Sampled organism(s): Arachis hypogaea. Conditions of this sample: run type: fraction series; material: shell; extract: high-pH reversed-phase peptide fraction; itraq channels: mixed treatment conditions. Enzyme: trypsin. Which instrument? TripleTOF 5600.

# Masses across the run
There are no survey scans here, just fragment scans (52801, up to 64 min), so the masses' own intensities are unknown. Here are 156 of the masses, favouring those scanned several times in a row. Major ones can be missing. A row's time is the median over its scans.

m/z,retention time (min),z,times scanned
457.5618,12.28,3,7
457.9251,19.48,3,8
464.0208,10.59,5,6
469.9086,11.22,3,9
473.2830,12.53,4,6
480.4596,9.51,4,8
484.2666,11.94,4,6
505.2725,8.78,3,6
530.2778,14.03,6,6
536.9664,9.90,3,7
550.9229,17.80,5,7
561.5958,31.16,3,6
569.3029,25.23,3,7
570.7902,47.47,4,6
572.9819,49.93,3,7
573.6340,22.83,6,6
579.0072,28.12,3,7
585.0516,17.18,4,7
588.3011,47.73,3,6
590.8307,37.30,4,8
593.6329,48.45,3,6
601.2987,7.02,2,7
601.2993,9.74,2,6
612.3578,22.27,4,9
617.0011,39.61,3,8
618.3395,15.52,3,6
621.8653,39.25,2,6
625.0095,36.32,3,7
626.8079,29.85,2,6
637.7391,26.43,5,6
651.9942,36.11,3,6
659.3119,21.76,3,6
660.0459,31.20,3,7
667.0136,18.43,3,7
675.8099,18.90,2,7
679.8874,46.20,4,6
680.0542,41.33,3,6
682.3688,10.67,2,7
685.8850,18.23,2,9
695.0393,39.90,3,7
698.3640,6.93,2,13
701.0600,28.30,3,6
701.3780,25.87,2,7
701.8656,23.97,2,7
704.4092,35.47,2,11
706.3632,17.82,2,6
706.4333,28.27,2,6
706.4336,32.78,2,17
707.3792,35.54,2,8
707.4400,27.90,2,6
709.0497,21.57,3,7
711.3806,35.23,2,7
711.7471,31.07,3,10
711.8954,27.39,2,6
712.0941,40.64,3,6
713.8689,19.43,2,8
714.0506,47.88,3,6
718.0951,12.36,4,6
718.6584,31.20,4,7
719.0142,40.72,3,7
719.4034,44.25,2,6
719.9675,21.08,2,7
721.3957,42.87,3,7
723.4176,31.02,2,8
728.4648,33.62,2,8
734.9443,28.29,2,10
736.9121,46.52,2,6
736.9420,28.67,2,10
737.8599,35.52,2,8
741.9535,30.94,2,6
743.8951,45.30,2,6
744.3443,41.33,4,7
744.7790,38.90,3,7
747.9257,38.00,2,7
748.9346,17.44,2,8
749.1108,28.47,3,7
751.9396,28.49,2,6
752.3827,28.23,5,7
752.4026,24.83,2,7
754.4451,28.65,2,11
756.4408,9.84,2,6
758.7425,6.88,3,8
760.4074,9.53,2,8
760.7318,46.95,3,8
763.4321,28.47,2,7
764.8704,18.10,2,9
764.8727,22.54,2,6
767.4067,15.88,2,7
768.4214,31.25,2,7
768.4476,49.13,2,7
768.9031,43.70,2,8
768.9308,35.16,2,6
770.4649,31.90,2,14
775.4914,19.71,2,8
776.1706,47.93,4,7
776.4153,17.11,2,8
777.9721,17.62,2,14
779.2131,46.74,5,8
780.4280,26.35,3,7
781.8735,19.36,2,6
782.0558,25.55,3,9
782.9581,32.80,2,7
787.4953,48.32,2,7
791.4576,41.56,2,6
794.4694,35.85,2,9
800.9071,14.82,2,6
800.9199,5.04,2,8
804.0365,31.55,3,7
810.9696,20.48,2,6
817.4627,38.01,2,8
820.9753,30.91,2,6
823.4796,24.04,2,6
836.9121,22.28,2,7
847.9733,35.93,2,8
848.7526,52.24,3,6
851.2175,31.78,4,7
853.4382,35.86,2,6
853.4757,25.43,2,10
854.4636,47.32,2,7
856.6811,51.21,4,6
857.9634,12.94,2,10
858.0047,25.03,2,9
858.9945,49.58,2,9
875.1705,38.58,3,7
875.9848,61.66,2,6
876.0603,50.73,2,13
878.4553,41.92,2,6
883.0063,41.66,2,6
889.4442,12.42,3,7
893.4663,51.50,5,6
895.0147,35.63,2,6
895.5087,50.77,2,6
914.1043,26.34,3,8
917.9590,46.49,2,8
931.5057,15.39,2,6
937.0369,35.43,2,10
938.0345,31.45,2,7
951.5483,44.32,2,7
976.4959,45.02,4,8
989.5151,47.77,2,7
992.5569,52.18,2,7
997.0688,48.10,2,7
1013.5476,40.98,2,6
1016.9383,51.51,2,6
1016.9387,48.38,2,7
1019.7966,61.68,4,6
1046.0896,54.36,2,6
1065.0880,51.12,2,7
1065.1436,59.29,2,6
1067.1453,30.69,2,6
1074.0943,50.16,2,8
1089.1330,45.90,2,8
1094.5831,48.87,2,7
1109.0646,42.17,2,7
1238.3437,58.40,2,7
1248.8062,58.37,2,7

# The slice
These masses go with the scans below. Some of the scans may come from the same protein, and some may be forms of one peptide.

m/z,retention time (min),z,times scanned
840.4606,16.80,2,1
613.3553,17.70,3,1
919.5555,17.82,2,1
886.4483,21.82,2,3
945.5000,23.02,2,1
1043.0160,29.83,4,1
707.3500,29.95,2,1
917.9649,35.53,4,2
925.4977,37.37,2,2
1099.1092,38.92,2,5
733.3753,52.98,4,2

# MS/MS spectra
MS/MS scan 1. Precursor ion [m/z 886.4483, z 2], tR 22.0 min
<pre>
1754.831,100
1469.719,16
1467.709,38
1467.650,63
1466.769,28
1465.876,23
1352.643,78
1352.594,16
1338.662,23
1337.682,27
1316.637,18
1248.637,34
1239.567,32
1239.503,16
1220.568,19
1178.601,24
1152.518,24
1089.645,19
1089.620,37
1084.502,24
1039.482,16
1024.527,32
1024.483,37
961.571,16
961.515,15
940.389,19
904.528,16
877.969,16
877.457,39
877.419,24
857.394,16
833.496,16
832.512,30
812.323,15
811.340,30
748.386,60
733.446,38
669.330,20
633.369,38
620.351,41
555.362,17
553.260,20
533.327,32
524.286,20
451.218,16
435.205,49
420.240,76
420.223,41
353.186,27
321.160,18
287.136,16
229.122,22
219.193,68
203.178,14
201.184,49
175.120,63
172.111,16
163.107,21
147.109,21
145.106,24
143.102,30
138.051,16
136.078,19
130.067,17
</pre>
ID: (itraq8)-DLSLVESSSDMER (almost certain)
Source protein: HEAT repeat-containing protein 5B (Ahy_A04g017089, A0A445D9W0)
Fragment ions: 175.120 -> y1 | 287.136 -> y2-NH3 | 420.240 -> b1 | 435.205 -> y3 | 533.327 -> b2 | 620.351 -> b3 | 733.446 -> b4 | 811.340 -> y7 | 832.512 -> b5 | 1152.518 -> y10 | 1239.567 -> y11 | 1337.682 -> b10 | 1352.643 -> y12

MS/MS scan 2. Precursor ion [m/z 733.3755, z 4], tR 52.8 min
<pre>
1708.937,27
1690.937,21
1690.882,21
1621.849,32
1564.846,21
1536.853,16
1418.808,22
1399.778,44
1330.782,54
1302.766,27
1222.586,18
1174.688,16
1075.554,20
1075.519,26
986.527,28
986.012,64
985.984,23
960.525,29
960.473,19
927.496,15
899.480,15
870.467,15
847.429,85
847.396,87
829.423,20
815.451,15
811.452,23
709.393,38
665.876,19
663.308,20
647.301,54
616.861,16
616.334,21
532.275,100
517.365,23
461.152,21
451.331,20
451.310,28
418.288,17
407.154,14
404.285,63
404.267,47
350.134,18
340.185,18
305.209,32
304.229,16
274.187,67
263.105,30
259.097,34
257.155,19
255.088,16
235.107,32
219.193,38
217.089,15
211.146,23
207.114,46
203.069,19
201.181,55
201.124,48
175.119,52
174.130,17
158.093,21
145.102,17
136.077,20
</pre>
ID: (itraq8)-VVSALRDEGVSFGSFDILSDEEVR (almost certain)
Source protein: a variant or close relative of Thioredoxin domain-containing protein (Ahy_A03g011579, A0A445DR51)
Fragment ions: 158.093 -> y1-NH3 | 175.119 -> y1 | 201.124 -> int(LS) | 203.069 -> int(SD) | 207.114 -> int(SF-CO) | 235.107 -> int(SF) | 263.105 -> int(FD) | 274.187 -> y2 | 350.134 -> int(SFD) | 404.285 -> b1 | 407.154 -> int(GSFD) | 461.152 -> int(SDEE) | 532.275 -> y4 | 647.301 -> y5 | 665.876 -> b10^2+ | 709.393 -> b11^2+ | 811.452 -> b13^2+ | 847.429 -> y7 | 986.012 -> b16^2+ | 1075.519 -> y9 | 1174.688 -> b8 | 1222.586 -> y10 | 1302.766 -> a10 | 1330.782 -> b10 | 1399.778 -> b11-H2O | 1564.846 -> b12 | 1690.882 -> b14-H2O | 1708.937 -> b14

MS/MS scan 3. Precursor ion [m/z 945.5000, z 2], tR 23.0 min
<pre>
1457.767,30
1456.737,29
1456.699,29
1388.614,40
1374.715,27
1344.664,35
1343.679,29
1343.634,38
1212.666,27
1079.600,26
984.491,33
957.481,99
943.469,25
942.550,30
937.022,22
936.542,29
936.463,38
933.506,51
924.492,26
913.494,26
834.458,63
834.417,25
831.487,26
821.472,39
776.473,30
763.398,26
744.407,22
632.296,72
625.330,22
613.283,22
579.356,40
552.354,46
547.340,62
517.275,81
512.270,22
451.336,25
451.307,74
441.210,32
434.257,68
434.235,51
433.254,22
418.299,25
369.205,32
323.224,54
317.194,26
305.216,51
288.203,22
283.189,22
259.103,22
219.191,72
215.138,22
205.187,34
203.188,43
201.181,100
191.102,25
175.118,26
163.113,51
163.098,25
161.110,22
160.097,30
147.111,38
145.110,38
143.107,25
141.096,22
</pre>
ID: (itraq8)-EISEAVPIDDVAGDR (almost certain)
Source protein: NADP-dependent oxidoreductase domain-containing protein (Ahy_A06g027506, A0A445CNX1)
Fragment ions: 175.118 -> y1 | 305.216 -> intact tag | 434.257 -> b1 | 517.275 -> y5 | 547.340 -> b2 | 632.296 -> y6 | 834.458 -> b5 | 933.506 -> b6 | 957.481 -> y9 | 1343.634 -> y13 | 1456.737 -> y14

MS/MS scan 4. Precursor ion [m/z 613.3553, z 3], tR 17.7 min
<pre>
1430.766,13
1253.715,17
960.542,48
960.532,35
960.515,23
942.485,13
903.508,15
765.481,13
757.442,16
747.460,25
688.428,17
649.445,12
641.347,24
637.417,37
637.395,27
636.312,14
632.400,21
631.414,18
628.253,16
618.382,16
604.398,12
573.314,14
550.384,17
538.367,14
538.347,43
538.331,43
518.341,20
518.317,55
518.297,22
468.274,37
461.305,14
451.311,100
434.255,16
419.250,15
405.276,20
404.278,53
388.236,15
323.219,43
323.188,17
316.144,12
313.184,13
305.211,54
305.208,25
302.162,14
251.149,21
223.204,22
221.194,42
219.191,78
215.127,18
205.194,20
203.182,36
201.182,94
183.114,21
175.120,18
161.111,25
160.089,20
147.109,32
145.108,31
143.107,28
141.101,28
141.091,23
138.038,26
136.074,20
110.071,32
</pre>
ID: (itraq8)-VNLGSQGLQVSK(itraq8) (almost certain)
Source protein: a variant or close relative of NADP-dependent oxidoreductase domain-containing protein (Ahy_A06g027506, A0A445CNX1)
Fragment ions: 305.211 -> intact tag | 404.278 -> b1 | 451.311 -> y1 | 518.317 -> b2 | 538.347 -> y2 | 631.414 -> b3 | 637.417 -> y3 | 688.428 -> b4 | 747.460 -> y4-H2O | 757.442 -> b5-H2O | 765.481 -> y4 | 903.508 -> b6 | 960.542 -> b7

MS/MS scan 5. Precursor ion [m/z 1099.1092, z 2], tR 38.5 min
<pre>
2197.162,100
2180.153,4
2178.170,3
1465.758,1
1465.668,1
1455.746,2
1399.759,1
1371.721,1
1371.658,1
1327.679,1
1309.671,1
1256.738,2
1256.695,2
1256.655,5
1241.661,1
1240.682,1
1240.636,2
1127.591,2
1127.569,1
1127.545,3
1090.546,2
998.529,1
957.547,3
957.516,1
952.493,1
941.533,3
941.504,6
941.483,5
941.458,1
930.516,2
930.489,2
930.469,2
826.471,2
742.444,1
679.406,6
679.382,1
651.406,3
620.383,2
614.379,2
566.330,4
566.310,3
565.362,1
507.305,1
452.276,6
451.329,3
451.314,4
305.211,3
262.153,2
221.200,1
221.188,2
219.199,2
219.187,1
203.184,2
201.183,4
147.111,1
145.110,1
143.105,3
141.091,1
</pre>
ID: (itraq8)-FNLFDGEISQQYK(itraq8) (almost certain)
Source protein: Bet v I/Major latex protein domain-containing protein (Ahy_A08g040489, A0A445C009)
Fragment ions: 305.211 -> intact tag | 451.314 -> y1 | 452.276 -> b1 | 566.330 -> b2 | 614.379 -> y2 | 651.406 -> a3 | 679.406 -> b3 | 742.444 -> y3 | 826.471 -> b4 | 941.504 -> b5 | 957.516 -> y5 | 998.529 -> b6 | 1127.569 -> b7 | 1240.636 -> b8 | 1256.695 -> y8 | 1309.671 -> b9-H2O | 1327.679 -> b9 | 1371.721 -> y9 | 1455.746 -> b10 | 2197.162 -> precursor

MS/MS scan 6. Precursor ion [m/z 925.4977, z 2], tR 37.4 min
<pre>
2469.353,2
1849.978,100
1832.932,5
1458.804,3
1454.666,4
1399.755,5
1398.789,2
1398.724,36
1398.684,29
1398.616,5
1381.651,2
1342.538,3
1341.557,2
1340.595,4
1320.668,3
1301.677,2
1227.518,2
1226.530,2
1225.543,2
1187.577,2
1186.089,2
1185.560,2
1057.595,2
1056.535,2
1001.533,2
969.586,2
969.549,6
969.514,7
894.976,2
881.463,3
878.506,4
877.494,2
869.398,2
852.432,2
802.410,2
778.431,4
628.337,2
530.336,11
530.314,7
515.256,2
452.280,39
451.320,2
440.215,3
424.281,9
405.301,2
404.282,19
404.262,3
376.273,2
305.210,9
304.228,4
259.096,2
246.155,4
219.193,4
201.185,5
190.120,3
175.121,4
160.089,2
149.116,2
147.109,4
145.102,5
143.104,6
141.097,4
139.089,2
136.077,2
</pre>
ID: (itraq8)-FPNMSPGAVDLLER (highly likely)
Source protein: Mitogen-activated protein kinase (Ahy_A04g018111, A0A444ZMP3)
Fragment ions: 175.121 -> y1 | 530.336 -> y4 | 628.337 -> y5-NH3 | 881.463 -> b5 | 969.549 -> y9 | 1301.677 -> y12 | 1320.668 -> b10 | 1398.724 -> y13

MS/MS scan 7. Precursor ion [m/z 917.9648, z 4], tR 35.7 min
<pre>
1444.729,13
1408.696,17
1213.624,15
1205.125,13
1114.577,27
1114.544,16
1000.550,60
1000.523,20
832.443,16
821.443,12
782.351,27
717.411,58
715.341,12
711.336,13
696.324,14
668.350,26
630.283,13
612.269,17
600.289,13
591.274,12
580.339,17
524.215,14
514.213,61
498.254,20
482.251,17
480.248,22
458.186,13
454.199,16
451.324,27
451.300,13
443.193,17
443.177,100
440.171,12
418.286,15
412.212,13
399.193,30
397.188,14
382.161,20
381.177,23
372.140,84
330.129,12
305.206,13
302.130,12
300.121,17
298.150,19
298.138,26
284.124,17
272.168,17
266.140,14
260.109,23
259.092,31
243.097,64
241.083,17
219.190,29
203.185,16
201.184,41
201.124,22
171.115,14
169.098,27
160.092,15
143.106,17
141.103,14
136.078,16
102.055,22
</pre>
ID: (ac)-AEEAAASETSATVAQPAETVAVVETVNPADHEK(itraq8) (highly likely)
Source protein: Tetratricopeptide SHNi-TPR domain-containing protein (Ahy_B05g079494, A0A444Z9Z3)
Fragment ions: 102.055 -> imm(E) | 243.097 -> b2 | 284.124 -> int(PAD) | 298.138 -> int(PAE) | 330.129 -> int(EEA) | 372.140 -> b3 | 443.177 -> b4 | 451.324 -> y1 | 498.254 -> int(PAETV) | 514.213 -> b5 | 717.411 -> y3 | 821.443 -> y12^2+ | 832.443 -> y4 | 1000.550 -> y6 | 1114.577 -> y7 | 1205.125 -> y20^2+ | 1213.624 -> y8

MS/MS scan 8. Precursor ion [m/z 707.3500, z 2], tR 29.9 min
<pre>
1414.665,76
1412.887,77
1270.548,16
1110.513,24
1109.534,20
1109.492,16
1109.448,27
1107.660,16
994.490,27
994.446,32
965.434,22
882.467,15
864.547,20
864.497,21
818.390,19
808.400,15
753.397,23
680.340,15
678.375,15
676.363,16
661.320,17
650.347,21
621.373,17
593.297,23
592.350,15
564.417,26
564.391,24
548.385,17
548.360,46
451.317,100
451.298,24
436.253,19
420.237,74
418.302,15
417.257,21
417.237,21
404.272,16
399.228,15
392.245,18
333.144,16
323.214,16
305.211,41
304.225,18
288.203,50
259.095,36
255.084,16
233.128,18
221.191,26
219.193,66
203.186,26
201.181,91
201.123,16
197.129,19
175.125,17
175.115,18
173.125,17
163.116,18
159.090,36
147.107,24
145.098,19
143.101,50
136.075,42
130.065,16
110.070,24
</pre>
ID: (itraq8)-DWFEDELR (highly likely)
Source protein: HEAT repeat-containing protein 5B (Ahy_A04g017089, A0A445D9W0)
Fragment ions: 159.090 -> imm(W) | 288.203 -> y2 | 305.211 -> intact tag | 392.245 -> a1 | 399.228 -> y3-H2O | 417.237 -> y3 | 420.237 -> b1 | 661.320 -> y5 | 753.397 -> b3 | 994.446 -> y7

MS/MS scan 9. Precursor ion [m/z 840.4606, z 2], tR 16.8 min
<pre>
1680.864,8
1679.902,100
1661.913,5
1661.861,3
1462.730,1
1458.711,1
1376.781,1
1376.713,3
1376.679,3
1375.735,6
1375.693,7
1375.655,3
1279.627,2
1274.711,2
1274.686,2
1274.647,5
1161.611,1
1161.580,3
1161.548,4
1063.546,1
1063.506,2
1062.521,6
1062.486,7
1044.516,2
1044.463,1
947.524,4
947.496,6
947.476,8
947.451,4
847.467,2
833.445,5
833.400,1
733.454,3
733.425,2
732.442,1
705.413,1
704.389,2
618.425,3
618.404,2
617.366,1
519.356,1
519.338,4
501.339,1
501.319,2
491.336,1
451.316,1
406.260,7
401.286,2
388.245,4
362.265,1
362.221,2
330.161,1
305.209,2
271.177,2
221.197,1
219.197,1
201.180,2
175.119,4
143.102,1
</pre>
ID: (itraq8)-TIVN(deam)NESSEIIR (highly likely); else (itraq8)-TIVNN(deam)ESSEIIR (less likely)
The peaks do not settle the modification site.
Source protein: GST C-terminal domain-containing protein (Ahy_B04g070758, A0A444ZJ26)
Fragment ions, assuming the first: 175.119 -> y1 | 271.177 -> y2-NH3 | 401.286 -> y3 | 406.260 -> b1 | 501.339 -> b2-H2O | 519.338 -> b2 | 617.366 -> y5 | 618.404 -> b3 | 704.389 -> y6 | 733.425 -> b4 | 833.445 -> y7 | 847.467 -> b5 | 947.476 -> y8 | 1044.516 -> y9-H2O | 1062.521 -> y9 | 1063.546 -> b7 | 1161.580 -> y10 | 1274.647 -> y11 | 1279.627 -> b9 | 1375.693 -> b10-NH3 | 1679.902 -> precursor

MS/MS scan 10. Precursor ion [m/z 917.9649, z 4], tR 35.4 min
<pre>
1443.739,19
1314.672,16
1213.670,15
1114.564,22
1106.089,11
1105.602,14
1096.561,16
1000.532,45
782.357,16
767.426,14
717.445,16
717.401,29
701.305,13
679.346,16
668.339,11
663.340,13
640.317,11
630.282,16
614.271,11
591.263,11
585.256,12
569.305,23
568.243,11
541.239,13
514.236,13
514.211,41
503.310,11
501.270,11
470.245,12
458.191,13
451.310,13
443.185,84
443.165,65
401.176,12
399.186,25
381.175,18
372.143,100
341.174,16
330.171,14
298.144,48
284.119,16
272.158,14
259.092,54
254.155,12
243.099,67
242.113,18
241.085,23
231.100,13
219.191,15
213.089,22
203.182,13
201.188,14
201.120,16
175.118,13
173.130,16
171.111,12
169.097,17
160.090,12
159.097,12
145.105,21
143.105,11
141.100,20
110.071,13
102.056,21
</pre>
The same precursor as scan 7 and at about the same time. The peaks in common include scan 7's b2, b3, b4, b5, y6 and y7.
ID: (ac)-AEEAAASETSATVAQPAETVAVVETVNPADHEK(itraq8) (highly likely)
Source protein: Tetratricopeptide SHNi-TPR domain-containing protein (Ahy_B05g079494, A0A444Z9Z3)
Fragment ions: 102.056 -> imm(E) | 110.071 -> imm(H) | 243.099 -> b2 | 298.144 -> int(PAE) | 372.143 -> b3 | 399.186 -> int(PAET) | 443.185 -> b4 | 451.310 -> y1 | 514.211 -> b5 | 585.256 -> b6 | 1000.532 -> y6 | 1096.561 -> y7-H2O | 1105.602 -> y18^2+ | 1114.564 -> y7 | 1213.670 -> y8 | 1314.672 -> y9 | 1443.739 -> y10

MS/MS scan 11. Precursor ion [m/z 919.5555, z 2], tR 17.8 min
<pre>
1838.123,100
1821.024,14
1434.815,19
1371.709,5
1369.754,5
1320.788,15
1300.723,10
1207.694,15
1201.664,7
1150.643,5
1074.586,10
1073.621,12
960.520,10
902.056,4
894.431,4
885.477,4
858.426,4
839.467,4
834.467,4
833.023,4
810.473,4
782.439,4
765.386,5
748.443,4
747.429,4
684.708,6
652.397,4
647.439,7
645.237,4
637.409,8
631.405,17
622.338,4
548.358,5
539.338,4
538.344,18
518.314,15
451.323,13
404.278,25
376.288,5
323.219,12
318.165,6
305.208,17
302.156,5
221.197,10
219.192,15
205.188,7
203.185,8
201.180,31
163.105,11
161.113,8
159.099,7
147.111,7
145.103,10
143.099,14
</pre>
The same neutral mass as scan 4, in a different charge state and at about the same time. Recurring here: scan 4's b1, b2, b3, y1, y2 and y3.
ID: (itraq8)-VNLGSQGLQVSK(itraq8) (almost certain)
Source protein: a variant or close relative of NADP-dependent oxidoreductase domain-containing protein (Ahy_A06g027506, A0A445CNX1)
Fragment ions: 376.288 -> a1 | 404.278 -> b1 | 451.323 -> y1 | 518.314 -> b2 | 538.344 -> y2 | 631.405 -> b3 | 637.409 -> y3 | 748.443 -> y4-NH3 | 1073.621 -> b8 | 1201.664 -> b9 | 1207.694 -> y9 | 1320.788 -> y10 | 1369.754 -> b11-H2O | 1434.815 -> y11

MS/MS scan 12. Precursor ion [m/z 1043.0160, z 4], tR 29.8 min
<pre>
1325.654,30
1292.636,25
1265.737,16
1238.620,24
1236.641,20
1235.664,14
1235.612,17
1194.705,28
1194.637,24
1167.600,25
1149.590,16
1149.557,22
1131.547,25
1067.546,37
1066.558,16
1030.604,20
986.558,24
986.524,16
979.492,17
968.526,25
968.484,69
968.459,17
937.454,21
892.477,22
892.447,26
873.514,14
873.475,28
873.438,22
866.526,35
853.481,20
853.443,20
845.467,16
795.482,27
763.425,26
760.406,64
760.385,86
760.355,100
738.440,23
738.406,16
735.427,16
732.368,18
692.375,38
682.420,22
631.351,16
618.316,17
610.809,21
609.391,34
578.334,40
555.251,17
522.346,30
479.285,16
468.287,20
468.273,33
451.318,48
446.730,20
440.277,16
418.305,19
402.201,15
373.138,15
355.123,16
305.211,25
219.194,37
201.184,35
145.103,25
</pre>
ID: (itraq8)-SSVNAESSTASFSSNIEQDVTSTDQGPAVDDESAK(itraq8) (almost certain)
Source protein: Tetratricopeptide SHNi-TPR domain-containing protein (Ahy_B05g079494, A0A444Z9Z3)
Fragment ions: 305.211 -> intact tag | 355.123 -> int(EQD-H2O) | 373.138 -> int(EQD) | 402.201 -> int(SSNI) | 451.318 -> y1 | 479.285 -> b2 | 522.346 -> y2 | 578.334 -> b3 | 609.391 -> y3 | 618.316 -> y9^2+ | 692.375 -> b4 | 735.427 -> a5 | 738.440 -> y4 | 763.425 -> b5 | 853.443 -> y5 | 892.477 -> b6 | 968.484 -> y6 | 979.492 -> b7 | 1067.546 -> y7 | 1149.557 -> b9-H2O | 1167.600 -> b9 | 1235.664 -> y9 | 1238.620 -> b10 | 1325.654 -> b11

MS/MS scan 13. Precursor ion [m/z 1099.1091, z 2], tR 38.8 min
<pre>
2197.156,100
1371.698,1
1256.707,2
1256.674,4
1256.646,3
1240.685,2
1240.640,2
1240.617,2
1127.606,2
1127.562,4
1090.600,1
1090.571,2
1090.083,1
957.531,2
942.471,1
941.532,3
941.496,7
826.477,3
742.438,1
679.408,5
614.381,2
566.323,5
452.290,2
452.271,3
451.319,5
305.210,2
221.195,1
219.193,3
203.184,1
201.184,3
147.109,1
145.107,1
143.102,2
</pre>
The same precursor as scan 5 and at about the same time. Shared peaks include scan 5's b7, b8, y1, y2, y3, y5, y8 and y9.
ID: (itraq8)-FNLFDGEISQQYK(itraq8) (almost certain)
Source protein: Bet v I/Major latex protein domain-containing protein (Ahy_A08g040489, A0A445C009)
Fragment ions: 305.210 -> intact tag | 451.319 -> y1 | 566.323 -> b2 | 614.381 -> y2 | 679.408 -> b3 | 742.438 -> y3 | 826.477 -> b4 | 941.496 -> b5 | 957.531 -> y5 | 1090.083 -> precursor-H2O^2+ | 1090.571 -> precursor-NH3^2+ | 1127.562 -> b7 | 1240.640 -> b8 | 1256.674 -> y8 | 1371.698 -> y9

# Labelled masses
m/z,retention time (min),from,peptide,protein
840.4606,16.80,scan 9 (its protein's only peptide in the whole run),(itraq8)-TIVN(deam)NESSEIIR (site uncertain),GST C-terminal domain-containing protein (A0A444ZJ26) (rests on one peptide)
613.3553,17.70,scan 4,(itraq8)-VNLGSQGLQVSK(itraq8),a variant or close relative of NADP-dependent oxidoreductase domain-containing protein (A0A445CNX1)
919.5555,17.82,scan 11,(itraq8)-VNLGSQGLQVSK(itraq8),a variant or close relative of NADP-dependent oxidoreductase domain-containing protein (A0A445CNX1)
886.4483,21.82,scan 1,(itraq8)-DLSLVESSSDMER,HEAT repeat-containing protein 5B (A0A445D9W0)
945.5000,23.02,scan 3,(itraq8)-EISEAVPIDDVAGDR,NADP-dependent oxidoreductase domain-containing protein (A0A445CNX1)
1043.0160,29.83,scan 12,(itraq8)-SSVNAESSTASFSSNIEQDVTSTDQGPAVDDESAK(itraq8),Tetratricopeptide SHNi-TPR domain-containing protein (A0A444Z9Z3)
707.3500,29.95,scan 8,(itraq8)-DWFEDELR,HEAT repeat-containing protein 5B (A0A445D9W0)
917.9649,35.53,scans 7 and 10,(ac)-AEEAAASETSATVAQPAETVAVVETVNPADHEK(itraq8),Tetratricopeptide SHNi-TPR domain-containing protein (A0A444Z9Z3)
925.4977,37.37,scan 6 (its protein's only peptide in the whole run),(itraq8)-FPNMSPGAVDLLER,Mitogen-activated protein kinase (A0A444ZMP3) (rests on one peptide)
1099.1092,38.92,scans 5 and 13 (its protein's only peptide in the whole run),(itraq8)-FNLFDGEISQQYK(itraq8),Bet v I/Major latex protein domain-containing protein (A0A445C009) (rests on one peptide)
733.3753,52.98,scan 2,(itraq8)-VVSALRDEGVSFGSFDILSDEEVR,a variant or close relative of Thioredoxin domain-containing protein (A0A445DR51)

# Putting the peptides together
- Scans 1 and 8: 2 peptides of HEAT repeat-containing protein 5B (Ahy_A04g017089, A0A445D9W0). These scans cover residues 629-636 and 1977-1989 of its 2183 residues.
- Scans 3, 4 and 11: 2 peptides of NADP-dependent oxidoreductase domain-containing protein (Ahy_A06g027506, A0A445CNX1) or of its close relatives.
- Scans 7, 10 and 12: 2 peptides of Tetratricopeptide SHNi-TPR domain-containing protein (Ahy_B05g079494, A0A444Z9Z3). These scans cover residues 2-34 and 164-198 of its 556 residues.